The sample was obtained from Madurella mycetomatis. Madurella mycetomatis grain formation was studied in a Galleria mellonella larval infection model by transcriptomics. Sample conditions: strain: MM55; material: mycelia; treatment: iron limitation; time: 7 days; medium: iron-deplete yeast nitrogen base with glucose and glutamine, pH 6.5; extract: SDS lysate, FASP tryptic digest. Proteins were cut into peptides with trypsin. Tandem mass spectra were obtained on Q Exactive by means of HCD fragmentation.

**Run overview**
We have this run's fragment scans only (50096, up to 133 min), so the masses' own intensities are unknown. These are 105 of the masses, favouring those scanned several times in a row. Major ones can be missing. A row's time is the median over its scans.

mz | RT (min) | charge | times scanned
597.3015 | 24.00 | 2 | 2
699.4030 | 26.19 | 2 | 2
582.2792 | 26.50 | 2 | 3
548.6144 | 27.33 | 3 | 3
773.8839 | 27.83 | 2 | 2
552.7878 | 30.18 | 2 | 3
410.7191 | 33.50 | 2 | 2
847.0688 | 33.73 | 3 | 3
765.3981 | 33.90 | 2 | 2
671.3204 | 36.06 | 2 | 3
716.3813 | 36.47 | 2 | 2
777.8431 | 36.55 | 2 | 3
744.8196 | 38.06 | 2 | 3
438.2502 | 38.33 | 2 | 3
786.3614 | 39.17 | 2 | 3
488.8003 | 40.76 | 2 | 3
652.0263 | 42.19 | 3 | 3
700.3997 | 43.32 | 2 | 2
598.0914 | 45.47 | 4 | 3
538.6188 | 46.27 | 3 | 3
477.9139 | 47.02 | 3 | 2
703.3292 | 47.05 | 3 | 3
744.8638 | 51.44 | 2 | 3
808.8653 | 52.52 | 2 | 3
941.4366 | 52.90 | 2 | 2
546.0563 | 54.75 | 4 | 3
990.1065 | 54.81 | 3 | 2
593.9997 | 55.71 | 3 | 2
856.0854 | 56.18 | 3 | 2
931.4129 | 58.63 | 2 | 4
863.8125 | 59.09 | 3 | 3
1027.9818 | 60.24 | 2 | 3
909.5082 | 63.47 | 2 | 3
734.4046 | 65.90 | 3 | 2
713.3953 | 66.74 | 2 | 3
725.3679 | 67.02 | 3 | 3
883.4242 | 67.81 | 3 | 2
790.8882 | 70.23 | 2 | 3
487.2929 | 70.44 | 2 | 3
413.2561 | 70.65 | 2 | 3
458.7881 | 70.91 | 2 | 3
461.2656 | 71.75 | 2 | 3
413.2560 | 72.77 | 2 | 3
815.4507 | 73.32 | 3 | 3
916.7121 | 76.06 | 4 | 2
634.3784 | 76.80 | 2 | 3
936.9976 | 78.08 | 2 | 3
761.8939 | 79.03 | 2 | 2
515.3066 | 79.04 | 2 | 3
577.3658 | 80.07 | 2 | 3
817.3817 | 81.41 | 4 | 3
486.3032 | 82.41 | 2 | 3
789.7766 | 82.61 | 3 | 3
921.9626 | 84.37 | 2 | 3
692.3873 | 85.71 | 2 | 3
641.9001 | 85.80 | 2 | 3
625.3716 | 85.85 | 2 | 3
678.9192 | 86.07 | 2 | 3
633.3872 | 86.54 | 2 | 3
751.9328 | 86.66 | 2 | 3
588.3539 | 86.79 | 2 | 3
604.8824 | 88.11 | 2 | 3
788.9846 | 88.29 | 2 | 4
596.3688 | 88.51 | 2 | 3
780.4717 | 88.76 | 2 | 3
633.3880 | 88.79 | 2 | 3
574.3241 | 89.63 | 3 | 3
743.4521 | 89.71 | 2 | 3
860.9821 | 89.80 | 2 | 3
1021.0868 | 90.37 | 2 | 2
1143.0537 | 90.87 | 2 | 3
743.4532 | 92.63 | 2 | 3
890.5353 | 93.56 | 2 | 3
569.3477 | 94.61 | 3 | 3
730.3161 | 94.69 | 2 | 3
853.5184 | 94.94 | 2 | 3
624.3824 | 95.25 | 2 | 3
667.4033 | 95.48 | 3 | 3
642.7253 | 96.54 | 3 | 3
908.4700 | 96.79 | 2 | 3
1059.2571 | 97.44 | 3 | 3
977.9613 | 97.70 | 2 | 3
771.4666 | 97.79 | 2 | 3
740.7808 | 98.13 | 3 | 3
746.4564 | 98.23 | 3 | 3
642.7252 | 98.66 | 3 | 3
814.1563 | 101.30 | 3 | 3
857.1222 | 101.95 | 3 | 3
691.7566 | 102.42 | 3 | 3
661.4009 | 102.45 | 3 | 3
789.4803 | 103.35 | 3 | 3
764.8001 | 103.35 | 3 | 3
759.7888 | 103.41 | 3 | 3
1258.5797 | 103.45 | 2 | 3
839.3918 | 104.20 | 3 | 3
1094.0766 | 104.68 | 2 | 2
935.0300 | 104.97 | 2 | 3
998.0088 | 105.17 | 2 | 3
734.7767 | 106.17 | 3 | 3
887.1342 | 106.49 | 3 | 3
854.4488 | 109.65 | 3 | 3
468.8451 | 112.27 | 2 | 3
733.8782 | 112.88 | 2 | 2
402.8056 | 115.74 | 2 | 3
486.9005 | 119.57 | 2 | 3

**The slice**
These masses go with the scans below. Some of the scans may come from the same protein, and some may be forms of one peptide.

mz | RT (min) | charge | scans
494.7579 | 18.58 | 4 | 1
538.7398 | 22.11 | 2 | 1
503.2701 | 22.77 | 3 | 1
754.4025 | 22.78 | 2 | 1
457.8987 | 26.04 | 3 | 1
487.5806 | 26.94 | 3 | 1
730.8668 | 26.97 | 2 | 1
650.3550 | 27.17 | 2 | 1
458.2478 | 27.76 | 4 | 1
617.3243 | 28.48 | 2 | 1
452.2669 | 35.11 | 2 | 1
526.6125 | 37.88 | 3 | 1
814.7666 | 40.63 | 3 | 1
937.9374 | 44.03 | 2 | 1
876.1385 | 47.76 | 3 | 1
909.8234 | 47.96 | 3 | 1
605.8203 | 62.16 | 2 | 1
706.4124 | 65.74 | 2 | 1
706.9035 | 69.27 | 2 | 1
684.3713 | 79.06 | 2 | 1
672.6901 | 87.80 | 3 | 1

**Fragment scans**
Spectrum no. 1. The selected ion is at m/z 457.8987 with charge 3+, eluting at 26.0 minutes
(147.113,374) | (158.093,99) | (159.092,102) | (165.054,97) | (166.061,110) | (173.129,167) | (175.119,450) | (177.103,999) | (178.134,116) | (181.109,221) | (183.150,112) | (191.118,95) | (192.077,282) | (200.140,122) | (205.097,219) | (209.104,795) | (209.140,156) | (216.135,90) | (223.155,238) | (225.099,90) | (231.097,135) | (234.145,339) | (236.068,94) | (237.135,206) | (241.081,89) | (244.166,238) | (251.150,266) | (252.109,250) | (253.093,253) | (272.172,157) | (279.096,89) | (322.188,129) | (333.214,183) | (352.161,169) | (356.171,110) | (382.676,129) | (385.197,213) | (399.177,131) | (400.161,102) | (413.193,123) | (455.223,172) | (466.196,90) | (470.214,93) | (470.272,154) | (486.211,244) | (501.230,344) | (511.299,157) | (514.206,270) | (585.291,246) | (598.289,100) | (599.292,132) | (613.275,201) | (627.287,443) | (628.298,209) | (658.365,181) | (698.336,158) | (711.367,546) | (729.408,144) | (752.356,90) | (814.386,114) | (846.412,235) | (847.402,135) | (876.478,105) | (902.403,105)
Best hit: GFAHLGGFDHVSK
Assignment confidence: 99%
Matched peaks: 177.103 a2; 147.113 y1; 234.145 y2; 846.412 y8; 205.097 b2; 385.197 b8-H2O 2+; 333.214 y3; 352.161 internal DHV; 470.272 y4; 322.188 internal AHL; 413.193 b4; 356.171 internal FAH; 400.161 internal FDH; 216.135 y2-H2O

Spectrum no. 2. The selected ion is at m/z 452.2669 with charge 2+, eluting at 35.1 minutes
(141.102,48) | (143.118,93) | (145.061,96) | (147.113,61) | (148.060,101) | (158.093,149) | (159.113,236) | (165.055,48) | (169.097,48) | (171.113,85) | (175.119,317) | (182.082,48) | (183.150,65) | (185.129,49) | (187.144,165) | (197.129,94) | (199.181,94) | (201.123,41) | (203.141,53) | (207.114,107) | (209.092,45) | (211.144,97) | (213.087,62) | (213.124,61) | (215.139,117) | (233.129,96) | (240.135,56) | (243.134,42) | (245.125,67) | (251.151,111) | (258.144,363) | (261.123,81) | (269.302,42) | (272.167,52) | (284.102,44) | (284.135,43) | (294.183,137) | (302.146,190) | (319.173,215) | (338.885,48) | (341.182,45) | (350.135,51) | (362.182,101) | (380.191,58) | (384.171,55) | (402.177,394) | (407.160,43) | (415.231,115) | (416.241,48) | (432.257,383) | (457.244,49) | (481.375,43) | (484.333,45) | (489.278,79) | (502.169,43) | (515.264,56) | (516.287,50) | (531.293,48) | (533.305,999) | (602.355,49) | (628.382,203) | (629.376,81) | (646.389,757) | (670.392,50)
Best hit: AVSLTSGLR
Assignment confidence: 80%
Matched peaks: 533.305 y5; 646.389 y6; 432.257 y4; 258.144 b3; 175.119 y1; 628.382 y6-H2O; 187.144 internal LT-CO; 158.093 y1-NH3; 215.139 internal LT; 415.231 y4-NH3; 145.061 internal SG; 197.129 internal LT-H2O; 143.118 a2; 171.113 b2; 240.135 b3-H2O; 201.123 internal SL

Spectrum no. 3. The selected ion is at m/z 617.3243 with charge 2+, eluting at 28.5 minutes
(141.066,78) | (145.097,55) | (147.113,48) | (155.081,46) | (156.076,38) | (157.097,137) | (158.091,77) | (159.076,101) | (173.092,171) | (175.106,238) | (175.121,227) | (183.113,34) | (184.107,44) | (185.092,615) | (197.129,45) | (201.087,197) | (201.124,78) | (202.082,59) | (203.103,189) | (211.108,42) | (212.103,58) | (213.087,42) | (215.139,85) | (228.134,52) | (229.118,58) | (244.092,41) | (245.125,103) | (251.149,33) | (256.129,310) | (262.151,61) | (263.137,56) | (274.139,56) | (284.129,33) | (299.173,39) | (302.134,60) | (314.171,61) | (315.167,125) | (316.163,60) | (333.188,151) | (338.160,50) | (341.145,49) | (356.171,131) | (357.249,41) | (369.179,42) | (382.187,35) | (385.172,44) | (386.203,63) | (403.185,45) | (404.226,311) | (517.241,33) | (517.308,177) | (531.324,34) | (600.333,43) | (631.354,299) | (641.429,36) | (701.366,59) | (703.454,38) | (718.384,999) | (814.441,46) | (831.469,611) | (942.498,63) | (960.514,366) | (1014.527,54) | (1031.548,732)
Best hit: TTAELSNLAASR
Assignment confidence: 99%
Matched peaks: 718.384 y7; 1031.548 y10; 185.092 b2-H2O; 831.469 y8; 960.514 y9; 404.226 y4; 256.129 b3-H2O; 631.354 y6; 175.106 a2; 175.121 y1; 201.087 internal AE; 203.103 b2; 517.308 y5; 173.092 internal TA; 333.188 y3; 315.167 internal LSN; 245.125 y2-NH3; 159.076 internal AS; 201.124 internal LS; 141.066 internal AS-H2O; 158.091 y1-NH3; 386.203 internal SNLA; 942.498 y9-H2O; 314.171 internal AEL; 262.151 y2; 302.134 internal TAE; 316.163 y3-NH3; 202.082 internal SN; 701.366 y7-NH3; 274.139 b3; 145.097 internal TA-CO; 1014.527 y10-NH3; 228.134 internal NL; 814.441 y8-NH3; 155.081 internal TA-H2O; 403.185 b4; 385.172 b4-H2O; 299.173 internal NLA; 183.113 internal LS-H2O

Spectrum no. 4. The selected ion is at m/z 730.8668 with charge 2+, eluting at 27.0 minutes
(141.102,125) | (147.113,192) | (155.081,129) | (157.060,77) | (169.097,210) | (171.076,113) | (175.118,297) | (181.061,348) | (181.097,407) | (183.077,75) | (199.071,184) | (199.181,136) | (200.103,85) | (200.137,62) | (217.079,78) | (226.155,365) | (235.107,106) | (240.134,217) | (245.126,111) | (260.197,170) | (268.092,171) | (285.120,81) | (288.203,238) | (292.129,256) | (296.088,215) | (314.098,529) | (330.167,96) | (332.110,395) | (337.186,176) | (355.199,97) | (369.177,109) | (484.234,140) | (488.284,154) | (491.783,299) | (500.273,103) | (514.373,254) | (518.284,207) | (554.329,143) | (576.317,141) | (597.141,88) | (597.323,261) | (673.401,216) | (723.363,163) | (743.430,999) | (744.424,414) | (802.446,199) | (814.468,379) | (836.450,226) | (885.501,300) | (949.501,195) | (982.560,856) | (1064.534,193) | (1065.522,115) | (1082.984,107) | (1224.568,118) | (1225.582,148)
Best hit: ESDFPAAPKEELK
Assignment confidence: 99%
Matched peaks: 743.430 y6; 982.560 y9; 314.098 b3-H2O; 332.110 b3; 814.468 y7; 885.501 y8; 491.783 y9 2+; 597.323 internal PKEEL; 240.134 internal PAA; 518.284 y4; 147.113 y1; 199.071 b2-H2O; 337.186 internal PAAP; 260.197 y2; 500.273 y4-H2O; 355.199 internal PKE; 217.079 b2

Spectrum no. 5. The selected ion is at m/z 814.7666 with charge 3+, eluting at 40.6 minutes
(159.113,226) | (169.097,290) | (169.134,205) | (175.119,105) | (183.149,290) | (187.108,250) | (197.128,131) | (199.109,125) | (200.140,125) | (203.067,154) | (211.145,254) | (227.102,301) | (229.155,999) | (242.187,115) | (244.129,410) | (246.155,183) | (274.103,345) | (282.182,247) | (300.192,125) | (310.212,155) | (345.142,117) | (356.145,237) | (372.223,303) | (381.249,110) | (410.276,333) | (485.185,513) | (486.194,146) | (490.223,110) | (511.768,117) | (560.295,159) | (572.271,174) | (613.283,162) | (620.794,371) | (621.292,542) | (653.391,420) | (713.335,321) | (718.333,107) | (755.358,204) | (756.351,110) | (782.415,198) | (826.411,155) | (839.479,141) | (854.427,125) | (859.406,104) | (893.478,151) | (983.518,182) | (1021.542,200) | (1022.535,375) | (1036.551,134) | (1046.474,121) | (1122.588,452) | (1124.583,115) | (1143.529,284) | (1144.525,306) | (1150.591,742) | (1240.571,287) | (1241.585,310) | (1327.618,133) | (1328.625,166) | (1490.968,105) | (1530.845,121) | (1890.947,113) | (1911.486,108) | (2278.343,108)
Best hit: GAPVATREPAAEPIVAAKPEEEPL
Assignment confidence: 90%
Matched peaks: 229.155 y2; 1150.591 b12; 1122.588 a12; 713.335 y6; 211.145 y2-H2O; 1021.542 b11; 782.415 b8

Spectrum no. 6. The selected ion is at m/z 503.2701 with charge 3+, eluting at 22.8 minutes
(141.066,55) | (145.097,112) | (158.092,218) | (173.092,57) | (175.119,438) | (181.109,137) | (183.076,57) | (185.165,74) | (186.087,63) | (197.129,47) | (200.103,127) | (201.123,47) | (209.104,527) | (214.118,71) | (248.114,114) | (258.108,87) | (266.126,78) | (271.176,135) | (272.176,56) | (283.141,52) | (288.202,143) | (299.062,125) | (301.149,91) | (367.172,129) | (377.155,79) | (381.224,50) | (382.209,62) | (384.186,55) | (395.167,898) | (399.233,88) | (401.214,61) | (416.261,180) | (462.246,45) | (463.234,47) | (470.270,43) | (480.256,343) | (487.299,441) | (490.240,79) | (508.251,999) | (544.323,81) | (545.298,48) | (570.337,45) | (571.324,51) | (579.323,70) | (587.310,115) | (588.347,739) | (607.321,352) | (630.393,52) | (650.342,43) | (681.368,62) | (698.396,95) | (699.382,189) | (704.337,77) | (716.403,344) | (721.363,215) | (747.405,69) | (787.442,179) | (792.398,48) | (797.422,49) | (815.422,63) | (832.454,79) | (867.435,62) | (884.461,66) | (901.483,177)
Best hit: HAGEIVNAQTAQLR
Assignment confidence: 99%
Matched peaks: 508.251 b5; 395.167 b4; 588.347 y5; 209.104 b2; 487.299 y4; 175.119 y1; 607.321 b6; 716.403 y6; 480.256 a5; 158.092 y1-NH3; 721.363 b7; 699.382 y6-NH3; 416.261 y3; 787.442 y7; 901.483 y8; 288.202 y2; 181.109 a2; 271.176 y2-NH3; 367.172 a4; 200.103 internal AQ; 248.114 b3-H2O; 145.097 internal TA-CO; 698.396 y6-H2O; 301.149 internal AQT; 399.233 y3-NH3; 258.108 internal AGE; 377.155 b4-H2O; 490.240 b5-H2O; 266.126 b3; 704.337 b7-NH3; 214.118 internal VN; 579.323 a6; 884.461 y8-NH3; 186.087 internal NA; 173.092 internal TA; 283.141 internal AQT-H2O; 571.324 y5-NH3; 792.398 b8; 570.337 y5-H2O; 470.270 y4-NH3

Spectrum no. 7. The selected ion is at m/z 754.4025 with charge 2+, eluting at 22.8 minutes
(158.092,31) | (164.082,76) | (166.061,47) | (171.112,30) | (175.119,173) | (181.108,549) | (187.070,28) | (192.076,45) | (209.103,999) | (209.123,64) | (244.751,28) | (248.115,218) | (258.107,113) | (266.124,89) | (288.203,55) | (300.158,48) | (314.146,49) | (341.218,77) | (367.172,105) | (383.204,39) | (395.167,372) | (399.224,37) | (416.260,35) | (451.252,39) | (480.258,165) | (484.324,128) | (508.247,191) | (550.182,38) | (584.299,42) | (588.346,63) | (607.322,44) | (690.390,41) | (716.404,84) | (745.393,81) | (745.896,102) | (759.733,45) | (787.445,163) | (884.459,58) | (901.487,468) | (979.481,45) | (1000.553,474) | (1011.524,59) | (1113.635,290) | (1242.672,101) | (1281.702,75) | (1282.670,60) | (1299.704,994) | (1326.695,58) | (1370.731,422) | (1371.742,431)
The same neutral mass as scan 6, in a different charge state and at about the same time. The peaks in common include that scan's b6, y1, y2, y3, y5, y6, y7 and y8.
Best hit: HAGEIVNAQTAQLR
Assignment confidence: 99%
Matched peaks: 209.103 b2; 1299.704 y12; 181.108 a2; 1000.553 y9; 901.487 y8; 1371.742 y13 iso1; 1370.731 y13; 395.167 b4; 1113.635 y10; 248.115 b3-H2O; 508.247 b5; 175.119 y1; 480.258 a5; 787.445 y7; 258.107 internal AGE; 367.172 a4; 745.896 p-NH3 2+; 1242.672 y11; 266.124 b3; 716.404 y6; 745.393 p-H2O 2+; 1281.702 y12-H2O; 588.346 y5; 1282.670 y12-NH3; 884.459 y8-NH3; 288.203 y2; 314.146 internal NAQ; 607.322 b6; 451.252 y8 2+; 399.224 internal GEIV; 416.260 y3; 158.092 y1-NH3; 187.070 internal GE

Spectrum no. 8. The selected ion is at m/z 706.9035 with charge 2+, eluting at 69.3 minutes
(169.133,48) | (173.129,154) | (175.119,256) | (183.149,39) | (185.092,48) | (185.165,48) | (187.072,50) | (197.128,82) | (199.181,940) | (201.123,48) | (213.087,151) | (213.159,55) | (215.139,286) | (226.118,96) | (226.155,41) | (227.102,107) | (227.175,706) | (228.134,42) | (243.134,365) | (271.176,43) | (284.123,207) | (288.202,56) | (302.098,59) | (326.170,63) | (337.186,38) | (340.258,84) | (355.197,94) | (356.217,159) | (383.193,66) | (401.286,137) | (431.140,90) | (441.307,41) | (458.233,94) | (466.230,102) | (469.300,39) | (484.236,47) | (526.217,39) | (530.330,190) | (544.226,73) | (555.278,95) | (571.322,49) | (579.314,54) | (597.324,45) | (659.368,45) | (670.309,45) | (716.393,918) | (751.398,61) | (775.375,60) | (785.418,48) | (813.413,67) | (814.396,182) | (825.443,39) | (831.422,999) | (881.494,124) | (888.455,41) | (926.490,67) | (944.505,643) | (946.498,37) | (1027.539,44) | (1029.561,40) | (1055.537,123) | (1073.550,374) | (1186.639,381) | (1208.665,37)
Best hit: LILELN[Deamidated]GEEIIR
Assignment confidence: 99%
Matched peaks: 831.422 y7; 199.181 a2; 716.393 y6; 227.175 b2; 944.505 y8; 1186.639 y10; 1073.550 y9; 243.134 internal LE; 215.139 internal LE-CO; 175.119 y1; 530.330 y4; 814.396 y7-NH3; 356.217 internal ILE; 401.286 y3; 1055.537 y9-H2O; 431.140 internal N[Deamidated]GEE; 340.258 b3; 926.490 y8-H2O; 813.413 y7-H2O; 302.098 internal N[Deamidated]GE; 288.202 y2; 187.072 internal GE; 659.368 y5; 271.176 y2-NH3; 441.307 a4; 469.300 b4

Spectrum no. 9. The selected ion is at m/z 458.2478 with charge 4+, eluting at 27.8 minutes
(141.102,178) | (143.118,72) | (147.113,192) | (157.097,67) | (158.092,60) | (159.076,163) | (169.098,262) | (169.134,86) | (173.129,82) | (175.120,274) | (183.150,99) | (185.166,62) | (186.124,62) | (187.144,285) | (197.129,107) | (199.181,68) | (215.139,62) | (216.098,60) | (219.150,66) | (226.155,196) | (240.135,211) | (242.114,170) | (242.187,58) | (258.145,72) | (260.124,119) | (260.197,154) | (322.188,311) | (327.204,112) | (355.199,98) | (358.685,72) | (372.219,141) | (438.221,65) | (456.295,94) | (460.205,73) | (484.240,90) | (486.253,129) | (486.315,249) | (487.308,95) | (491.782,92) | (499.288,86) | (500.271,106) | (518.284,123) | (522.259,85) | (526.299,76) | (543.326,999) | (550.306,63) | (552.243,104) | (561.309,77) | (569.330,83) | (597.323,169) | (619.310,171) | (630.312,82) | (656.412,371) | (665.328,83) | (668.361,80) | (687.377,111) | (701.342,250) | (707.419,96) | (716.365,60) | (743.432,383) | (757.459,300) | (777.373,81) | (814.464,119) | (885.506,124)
Compared with scan 4, this peptide measures about 369.24 Da heavier. Shared peaks include scan 4's y1, y2, y4, y6, y7, y8 and y9 2+. Shifted by that mass: that scan's b3 to 701.342 (b7 here).
Best hit: AGLKESDFPAAPKEELK
Assignment confidence: 99%
Matched peaks: 743.432 y6; 701.342 b7; 240.135 internal PAA; 147.113 y1; 597.323 internal PKEEL; 260.197 y2; 372.219 y6 2+; 885.506 y8; 518.284 y4; 814.464 y7; 500.271 y4-H2O; 355.199 internal PKE; 491.782 y9 2+; 484.240 internal PKEE; 499.288 b5; 777.373 b15-NH3 2+; 460.205 internal KESD; 242.187 y2-H2O

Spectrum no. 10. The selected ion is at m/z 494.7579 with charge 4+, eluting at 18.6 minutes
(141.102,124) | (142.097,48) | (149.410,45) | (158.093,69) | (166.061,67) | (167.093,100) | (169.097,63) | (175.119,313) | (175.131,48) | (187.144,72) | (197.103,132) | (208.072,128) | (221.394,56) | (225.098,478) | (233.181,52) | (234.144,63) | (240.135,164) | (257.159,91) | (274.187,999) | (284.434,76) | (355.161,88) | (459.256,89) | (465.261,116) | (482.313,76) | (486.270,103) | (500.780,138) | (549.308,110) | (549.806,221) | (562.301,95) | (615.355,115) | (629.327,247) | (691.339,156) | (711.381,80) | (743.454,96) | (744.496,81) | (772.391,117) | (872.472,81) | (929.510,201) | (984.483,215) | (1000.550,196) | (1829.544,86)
Best hit: unknown

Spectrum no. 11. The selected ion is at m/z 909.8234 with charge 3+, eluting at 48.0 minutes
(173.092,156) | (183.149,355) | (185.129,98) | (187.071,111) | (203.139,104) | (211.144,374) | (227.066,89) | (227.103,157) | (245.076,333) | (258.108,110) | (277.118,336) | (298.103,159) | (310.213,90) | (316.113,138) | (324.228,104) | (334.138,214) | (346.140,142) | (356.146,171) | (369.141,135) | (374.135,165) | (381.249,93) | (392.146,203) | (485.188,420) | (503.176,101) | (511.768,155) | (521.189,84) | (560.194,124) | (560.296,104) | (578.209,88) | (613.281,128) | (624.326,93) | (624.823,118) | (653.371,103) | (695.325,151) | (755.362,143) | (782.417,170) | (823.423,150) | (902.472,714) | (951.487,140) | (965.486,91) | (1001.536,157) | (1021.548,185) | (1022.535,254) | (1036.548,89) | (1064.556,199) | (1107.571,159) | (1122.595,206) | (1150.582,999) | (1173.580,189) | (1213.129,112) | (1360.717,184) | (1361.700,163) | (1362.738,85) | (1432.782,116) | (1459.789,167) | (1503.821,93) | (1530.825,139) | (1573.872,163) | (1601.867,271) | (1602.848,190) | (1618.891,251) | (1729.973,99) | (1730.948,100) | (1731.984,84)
Against scan 5, this peptide measures about 285.17 Da heavier. The peaks in common include that scan's b8, b11 and b12.
Best hit: GAPVATREPAAEPIVAAKPEEEPLIAT
Assignment confidence: 90%
Matched peaks: 1150.582 b12; 485.188 internal PEEE; 1601.867 b17; 1122.595 a12; 1021.548 b11; 1360.717 b14; 356.146 internal PEE; 782.417 b8; 1459.789 b15; 1573.872 a17; 1107.571 b22 2+; 173.092 y2-H2O; 695.325 internal PEEEPL; 1530.825 b16; 624.823 b13 2+ iso1; 324.228 internal PLI; 653.371 b7; 1729.973 b18; 381.249 internal PIVA; 624.326 b13 2+; 310.213 internal PIV

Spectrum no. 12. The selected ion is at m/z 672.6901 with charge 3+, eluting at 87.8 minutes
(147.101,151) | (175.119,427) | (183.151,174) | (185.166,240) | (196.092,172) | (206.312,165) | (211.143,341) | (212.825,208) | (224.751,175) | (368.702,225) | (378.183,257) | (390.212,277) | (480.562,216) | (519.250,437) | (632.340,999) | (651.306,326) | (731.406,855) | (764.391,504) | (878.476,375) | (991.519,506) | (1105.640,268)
Best hit: IGDVHELINFFVIESQR
Assignment confidence: 99%
Matched peaks: 632.340 y5; 731.406 y6; 991.519 b9; 764.391 b7; 519.250 y4; 175.119 y1; 878.476 y7; 651.306 b6; 390.212 y3

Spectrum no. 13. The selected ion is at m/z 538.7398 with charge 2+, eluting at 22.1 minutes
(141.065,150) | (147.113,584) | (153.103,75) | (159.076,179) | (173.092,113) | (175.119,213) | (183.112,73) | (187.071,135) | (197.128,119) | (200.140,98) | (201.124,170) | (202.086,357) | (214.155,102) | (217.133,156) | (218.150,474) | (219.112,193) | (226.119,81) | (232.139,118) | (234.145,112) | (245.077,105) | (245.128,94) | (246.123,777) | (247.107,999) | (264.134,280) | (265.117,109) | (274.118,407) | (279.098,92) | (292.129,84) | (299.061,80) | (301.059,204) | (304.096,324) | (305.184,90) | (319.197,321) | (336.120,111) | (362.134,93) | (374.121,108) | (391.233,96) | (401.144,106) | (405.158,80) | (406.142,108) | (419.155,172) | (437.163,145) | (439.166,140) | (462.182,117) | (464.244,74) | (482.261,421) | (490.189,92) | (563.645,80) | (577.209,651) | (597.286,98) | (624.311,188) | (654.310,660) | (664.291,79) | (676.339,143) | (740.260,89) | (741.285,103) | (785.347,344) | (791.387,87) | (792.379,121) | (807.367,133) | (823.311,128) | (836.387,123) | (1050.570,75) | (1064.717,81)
Best hit: QYMGDYTAK
Assignment confidence: 99%
Matched peaks: 654.310 y6; 577.209 b5-H2O; 147.113 y1; 218.150 y2; 482.261 y4; 274.118 b2-H2O; 785.347 y7; 304.096 internal MGD; 319.197 y3; 264.134 a2; 201.124 y2-NH3; 437.163 internal GDYT; 462.182 b4-H2O; 336.120 internal GDY; 406.142 b3-NH3; 597.286 y5; 200.140 y2-H2O; 292.129 b2; 405.158 b3-H2O

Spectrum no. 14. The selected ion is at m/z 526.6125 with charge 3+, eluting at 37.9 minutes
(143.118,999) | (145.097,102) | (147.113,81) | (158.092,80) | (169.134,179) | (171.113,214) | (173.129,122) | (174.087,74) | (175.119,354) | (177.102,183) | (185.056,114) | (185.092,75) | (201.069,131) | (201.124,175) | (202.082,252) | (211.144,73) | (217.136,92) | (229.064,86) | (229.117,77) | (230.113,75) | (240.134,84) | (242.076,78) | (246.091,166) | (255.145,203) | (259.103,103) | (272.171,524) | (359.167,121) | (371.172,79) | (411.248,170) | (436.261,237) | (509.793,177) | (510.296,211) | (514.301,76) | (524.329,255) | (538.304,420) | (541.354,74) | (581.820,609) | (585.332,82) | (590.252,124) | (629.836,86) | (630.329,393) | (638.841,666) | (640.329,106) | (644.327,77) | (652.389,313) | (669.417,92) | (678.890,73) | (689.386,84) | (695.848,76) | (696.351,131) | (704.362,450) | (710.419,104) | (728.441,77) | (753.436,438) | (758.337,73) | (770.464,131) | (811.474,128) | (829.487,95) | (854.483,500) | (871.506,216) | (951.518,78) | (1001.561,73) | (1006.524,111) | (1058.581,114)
Best hit: GLMNSGFTTQLRPR
Assignment confidence: 99%
Matched peaks: 143.118 a2; 638.841 y11 2+; 581.820 y10 2+; 272.171 y2; 854.483 y7-NH3; 704.362 y12 2+; 753.436 y6-NH3; 538.304 y9 2+; 630.329 y11-NH3 2+; 175.119 y1; 652.389 y5-NH3; 524.329 y4-NH3; 202.082 internal NS; 436.261 y7 2+; 871.506 y7; 171.113 b2; 510.296 y8 2+ iso1; 255.145 y2-NH3; 509.793 y8 2+; 411.248 y3-NH3; 246.091 internal MN; 770.464 y6; 1058.581 y9-NH3; 259.103 internal NSG; 669.417 y5; 629.836 y11-H2O 2+; 158.092 y1-NH3; 695.848 y12-NH3 2+; 230.113 internal TQ; 541.354 y4; 174.087 internal NS-CO; 1001.561 y8-NH3

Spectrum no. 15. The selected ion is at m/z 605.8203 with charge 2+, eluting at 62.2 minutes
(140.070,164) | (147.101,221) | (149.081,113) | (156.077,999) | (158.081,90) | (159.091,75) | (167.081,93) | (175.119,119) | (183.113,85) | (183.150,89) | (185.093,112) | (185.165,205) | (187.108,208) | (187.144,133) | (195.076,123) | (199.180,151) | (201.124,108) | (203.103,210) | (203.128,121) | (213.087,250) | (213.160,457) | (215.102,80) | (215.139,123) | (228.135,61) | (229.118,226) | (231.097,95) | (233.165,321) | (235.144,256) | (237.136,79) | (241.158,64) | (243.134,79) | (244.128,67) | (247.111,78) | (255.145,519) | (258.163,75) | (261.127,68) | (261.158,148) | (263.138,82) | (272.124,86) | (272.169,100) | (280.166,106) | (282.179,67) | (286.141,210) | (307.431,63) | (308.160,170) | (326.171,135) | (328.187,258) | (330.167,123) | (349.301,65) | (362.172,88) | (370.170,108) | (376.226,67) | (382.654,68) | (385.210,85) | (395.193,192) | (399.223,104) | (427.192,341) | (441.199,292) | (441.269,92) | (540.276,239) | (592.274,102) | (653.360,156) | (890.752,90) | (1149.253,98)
Best hit: ETLDVLIGDVH
Assignment confidence: 99%
Matched peaks: 156.077 y1; 255.145 y2; 427.192 y4; 441.199 b4-H2O; 328.187 internal LDV; 213.087 b2-H2O; 540.276 y5; 203.103 a2; 286.141 internal IGD; 653.360 y6; 326.171 b3-H2O; 330.167 internal TLD; 370.170 y3; 399.223 internal LIGD; 231.097 b2; 441.269 internal LDVL; 272.124 internal GDV; 237.136 y2-H2O

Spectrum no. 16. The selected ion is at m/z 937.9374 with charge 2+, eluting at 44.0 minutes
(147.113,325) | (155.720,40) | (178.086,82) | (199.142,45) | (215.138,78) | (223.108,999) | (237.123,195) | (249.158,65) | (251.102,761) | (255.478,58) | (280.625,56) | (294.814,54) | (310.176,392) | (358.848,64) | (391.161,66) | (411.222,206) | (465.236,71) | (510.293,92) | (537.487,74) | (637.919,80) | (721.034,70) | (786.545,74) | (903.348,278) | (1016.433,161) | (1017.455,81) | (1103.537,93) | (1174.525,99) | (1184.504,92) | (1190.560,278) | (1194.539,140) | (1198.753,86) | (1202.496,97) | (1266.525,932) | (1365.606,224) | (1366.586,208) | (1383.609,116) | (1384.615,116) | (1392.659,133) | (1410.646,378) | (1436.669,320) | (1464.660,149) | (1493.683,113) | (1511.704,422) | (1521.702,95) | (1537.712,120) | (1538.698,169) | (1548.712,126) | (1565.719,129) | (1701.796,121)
Best hit: no confident match

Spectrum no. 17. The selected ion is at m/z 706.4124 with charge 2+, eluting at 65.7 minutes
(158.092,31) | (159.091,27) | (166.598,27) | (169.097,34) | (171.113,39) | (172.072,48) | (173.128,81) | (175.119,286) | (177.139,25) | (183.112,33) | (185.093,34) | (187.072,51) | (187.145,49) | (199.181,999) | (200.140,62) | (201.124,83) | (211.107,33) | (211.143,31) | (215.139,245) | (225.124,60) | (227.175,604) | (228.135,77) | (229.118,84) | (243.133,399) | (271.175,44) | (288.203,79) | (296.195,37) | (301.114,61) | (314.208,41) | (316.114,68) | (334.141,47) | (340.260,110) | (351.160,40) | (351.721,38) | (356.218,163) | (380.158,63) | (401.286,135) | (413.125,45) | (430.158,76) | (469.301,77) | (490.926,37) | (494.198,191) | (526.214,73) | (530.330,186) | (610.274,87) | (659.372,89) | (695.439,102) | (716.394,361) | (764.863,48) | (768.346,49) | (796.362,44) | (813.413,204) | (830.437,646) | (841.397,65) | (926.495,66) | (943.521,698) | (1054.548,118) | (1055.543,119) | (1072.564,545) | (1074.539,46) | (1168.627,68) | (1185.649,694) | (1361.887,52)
Compared with scan 8, the neutral mass is about 0.98 Da lighter. Shared peaks include that scan's b3, b4, y1, y2, y3, y4, y5 and y6. Shifted by that mass: that scan's y7 to 830.437, y8 to 943.521, y9 to 1072.564, y10 to 1185.649.
Best hit: LILELNGEEIIR
Assignment confidence: 99%
Matched peaks: 199.181 a2; 943.521 y8; 1185.649 y10; 830.437 y7; 227.175 b2; 1072.564 y9; 243.133 internal LE; 716.394 y6; 175.119 y1; 215.139 internal LE-CO; 813.413 y7-NH3; 530.330 y4; 356.218 internal ILE; 401.286 y3; 1055.543 y9-NH3; 1054.548 y9-H2O; 340.260 b3; 659.372 y5; 288.203 y2; 228.135 internal LN; 469.301 b4; 430.158 internal NGEE; 1168.627 y10-NH3; 316.114 internal GEE; 926.495 y8-NH3; 200.140 internal LN-CO; 301.114 internal NGE; 225.124 internal LE-H2O; 187.072 internal GE; 172.072 internal NG; 271.175 y2-NH3; 158.092 y1-NH3

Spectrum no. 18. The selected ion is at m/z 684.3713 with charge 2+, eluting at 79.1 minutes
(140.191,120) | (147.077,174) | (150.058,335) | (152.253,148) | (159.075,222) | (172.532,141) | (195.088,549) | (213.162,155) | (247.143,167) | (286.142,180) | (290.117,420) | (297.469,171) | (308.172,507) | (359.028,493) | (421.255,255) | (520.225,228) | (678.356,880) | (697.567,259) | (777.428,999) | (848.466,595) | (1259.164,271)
Best hit: GHLLADAVAVIGTM
Assignment confidence: 99%
Matched peaks: 777.428 b8; 678.356 b7; 848.466 b9; 195.088 b2; 308.172 b3; 290.117 y3-H2O; 150.058 y1; 421.255 b4; 159.075 internal GT; 286.142 internal DAV; 213.162 internal VI

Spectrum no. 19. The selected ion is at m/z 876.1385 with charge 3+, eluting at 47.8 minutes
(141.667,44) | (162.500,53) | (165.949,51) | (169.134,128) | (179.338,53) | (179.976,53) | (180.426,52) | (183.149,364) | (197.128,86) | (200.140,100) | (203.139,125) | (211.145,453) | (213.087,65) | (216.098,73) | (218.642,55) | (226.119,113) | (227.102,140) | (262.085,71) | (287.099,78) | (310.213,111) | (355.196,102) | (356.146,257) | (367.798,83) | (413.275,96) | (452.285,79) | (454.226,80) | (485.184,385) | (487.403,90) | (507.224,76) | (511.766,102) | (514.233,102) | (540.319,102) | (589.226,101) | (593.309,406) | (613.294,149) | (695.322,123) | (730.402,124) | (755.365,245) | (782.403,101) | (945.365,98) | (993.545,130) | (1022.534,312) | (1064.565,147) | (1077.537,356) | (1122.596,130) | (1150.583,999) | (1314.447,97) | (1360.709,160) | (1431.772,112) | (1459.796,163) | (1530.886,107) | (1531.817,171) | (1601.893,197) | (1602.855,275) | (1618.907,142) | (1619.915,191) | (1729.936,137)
Compared with scan 11, this peptide measures about 101.05 Da lighter. Recurring here: scan 11's b8, b12, b14, b15, b17 and b18.
Best hit: GAPVATREPAAEPIVAAKPEEEPLIA
Assignment confidence: 90%
Matched peaks: 1150.583 b12; 485.184 internal PEEE; 356.146 internal PEE; 1601.893 b17; 1459.796 b15; 1360.709 b14; 1729.936 b18; 1122.596 a12; 203.139 y2; 730.402 b15 2+; 695.322 internal PEEEPL; 226.119 b3; 310.213 internal PIV; 355.196 internal KPE; 782.403 b8; 413.275 y4; 452.285 internal PIVAA

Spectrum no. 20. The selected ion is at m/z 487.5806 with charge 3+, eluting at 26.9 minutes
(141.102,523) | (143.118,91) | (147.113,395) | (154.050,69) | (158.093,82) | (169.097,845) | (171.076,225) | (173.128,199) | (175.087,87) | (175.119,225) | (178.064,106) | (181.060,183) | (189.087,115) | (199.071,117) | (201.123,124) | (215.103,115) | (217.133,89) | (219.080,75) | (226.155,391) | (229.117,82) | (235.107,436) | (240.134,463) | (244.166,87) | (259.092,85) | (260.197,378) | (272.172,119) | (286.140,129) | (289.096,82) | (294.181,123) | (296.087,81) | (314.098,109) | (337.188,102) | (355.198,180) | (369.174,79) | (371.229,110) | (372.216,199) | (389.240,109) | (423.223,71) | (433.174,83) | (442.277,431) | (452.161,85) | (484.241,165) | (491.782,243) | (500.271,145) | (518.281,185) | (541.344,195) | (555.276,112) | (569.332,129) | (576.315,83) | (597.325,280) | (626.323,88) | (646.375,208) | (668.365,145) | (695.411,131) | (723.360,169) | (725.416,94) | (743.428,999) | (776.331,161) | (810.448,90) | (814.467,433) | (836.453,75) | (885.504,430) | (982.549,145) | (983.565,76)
Same neutral mass as scan 4, in a different charge state and at about the same time. Recurring here: that scan's y1, y2, y4, y6, y7, y8, y9 and y9 2+.
Best hit: ESDFPAAPKEELK
Assignment confidence: 99%
Matched peaks: 743.428 y6; 240.134 internal PAA; 814.467 y7; 885.504 y8; 147.113 y1; 260.197 y2; 597.325 internal PKEEL; 491.782 y9 2+; 646.375 y5; 372.216 y6 2+; 518.281 y4; 355.198 internal PKE; 484.241 internal PKEE; 982.549 y9; 500.271 y4-H2O; 199.071 b2-H2O; 189.087 a2; 371.229 y3-H2O; 314.098 b3-H2O; 389.240 y3; 337.188 internal PAAP; 725.416 y6-H2O

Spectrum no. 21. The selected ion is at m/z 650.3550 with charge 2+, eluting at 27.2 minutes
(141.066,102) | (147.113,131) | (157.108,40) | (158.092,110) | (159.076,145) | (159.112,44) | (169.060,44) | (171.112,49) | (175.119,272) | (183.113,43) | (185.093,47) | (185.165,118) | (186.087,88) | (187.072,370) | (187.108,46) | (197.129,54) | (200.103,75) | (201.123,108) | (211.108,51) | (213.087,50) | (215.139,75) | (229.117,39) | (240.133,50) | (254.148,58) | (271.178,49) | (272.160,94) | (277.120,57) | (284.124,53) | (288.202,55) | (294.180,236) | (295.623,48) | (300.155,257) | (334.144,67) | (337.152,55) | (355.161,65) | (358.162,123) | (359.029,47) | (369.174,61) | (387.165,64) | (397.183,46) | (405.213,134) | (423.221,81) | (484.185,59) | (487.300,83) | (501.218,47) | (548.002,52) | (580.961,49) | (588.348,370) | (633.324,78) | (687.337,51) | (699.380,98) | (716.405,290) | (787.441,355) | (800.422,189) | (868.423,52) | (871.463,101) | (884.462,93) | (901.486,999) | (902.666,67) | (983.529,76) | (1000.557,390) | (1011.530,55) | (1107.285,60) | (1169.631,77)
Against scan 6, the neutral mass is about 208.09 Da lighter. Shared peaks include that scan's y1, y2, y4, y5, y6, y7 and y8. Shifted by that mass: scan 6's b4 to 187.072 (b2 here), b5 to 300.155 (b3 here).
Best hit: GEIVNAQTAQLR
Assignment confidence: 99%
Matched peaks: 901.486 y8; 1000.557 y9; 588.348 y5; 187.072 b2; 787.441 y7; 716.405 y6; 175.119 y1; 300.155 b3; 159.076 a2; 158.092 y1-NH3; 699.380 y6-NH3; 272.160 a3; 186.087 internal NA; 487.300 y4; 983.529 y9-NH3; 200.103 internal AQ; 288.202 y2; 271.178 y2-NH3; 169.060 b2-H2O; 157.108 y1-H2O

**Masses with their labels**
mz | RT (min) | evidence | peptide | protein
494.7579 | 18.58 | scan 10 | unknown | -
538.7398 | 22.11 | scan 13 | QYMGDYTAK | Reticulon-like protein (A0A175WEB2)
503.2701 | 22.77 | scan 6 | HAGEIVNAQTAQLR | Reticulon-like protein (A0A175WEB2)
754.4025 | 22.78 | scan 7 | HAGEIVNAQTAQLR | Reticulon-like protein (A0A175WEB2)
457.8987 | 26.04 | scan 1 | GFAHLGGFDHVSK | NADH-ubiquinone oxidoreductase 49 kDa subunit, mitochondrial (A0A175W4Z9)
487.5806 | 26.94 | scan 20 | ESDFPAAPKEELK | Reticulon-like protein (A0A175WEB2)
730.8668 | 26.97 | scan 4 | ESDFPAAPKEELK | Reticulon-like protein (A0A175WEB2)
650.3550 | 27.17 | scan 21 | GEIVNAQTAQLR | Reticulon-like protein (A0A175WEB2)
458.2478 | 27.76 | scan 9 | AGLKESDFPAAPKEELK | Reticulon-like protein (A0A175WEB2)
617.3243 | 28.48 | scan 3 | TTAELSNLAASR | Reticulon-like protein (A0A175WEB2)
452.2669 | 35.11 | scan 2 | AVSLTSGLR (uncertain) | DUF7896 domain-containing protein (A0A175W4D3), if the peptide is right
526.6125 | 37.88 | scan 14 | GLMNSGFTTQLRPR | Reticulon-like protein (A0A175WEB2)
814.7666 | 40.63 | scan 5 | GAPVATREPAAEPIVAAKPEEEPL | Reticulon-like protein (A0A175WEB2)
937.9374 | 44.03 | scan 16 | unknown | -
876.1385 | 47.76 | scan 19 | GAPVATREPAAEPIVAAKPEEEPLIA | Reticulon-like protein (A0A175WEB2)
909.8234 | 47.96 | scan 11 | GAPVATREPAAEPIVAAKPEEEPLIAT | Reticulon-like protein (A0A175WEB2)
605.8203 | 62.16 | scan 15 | ETLDVLIGDVH | Reticulon-like protein (A0A175WEB2)
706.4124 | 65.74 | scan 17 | LILELNGEEIIR | NADH-ubiquinone oxidoreductase 49 kDa subunit, mitochondrial (A0A175W4Z9)
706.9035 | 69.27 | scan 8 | LILELN[Deamidated]GEEIIR | NADH-ubiquinone oxidoreductase 49 kDa subunit, mitochondrial (A0A175W4Z9)
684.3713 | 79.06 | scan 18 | GHLLADAVAVIGTM | NADH-ubiquinone oxidoreductase 49 kDa subunit, mitochondrial (A0A175W4Z9)
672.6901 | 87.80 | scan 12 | IGDVHELINFFVIESQR | Reticulon-like protein (A0A175WEB2)

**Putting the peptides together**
- Scans 1, 8, 17 and 18: 3 peptides of NADH-ubiquinone oxidoreductase 49 kDa subunit, mitochondrial (MMYC01_204582, A0A175W4Z9). These scans cover residues 112-123 and 443-469 of its 478 residues.
- Scans 3, 4, 5, 6, 7, 9, 11, 12, 13, 14, 15, 19, 20 and 21: 12 peptides of Reticulon-like protein (MMYC01_201535, A0A175WEB2). These scans cover residues 51-62, 137-150, 158-180, 240-253, 269-277 and 298-341 of its 341 residues.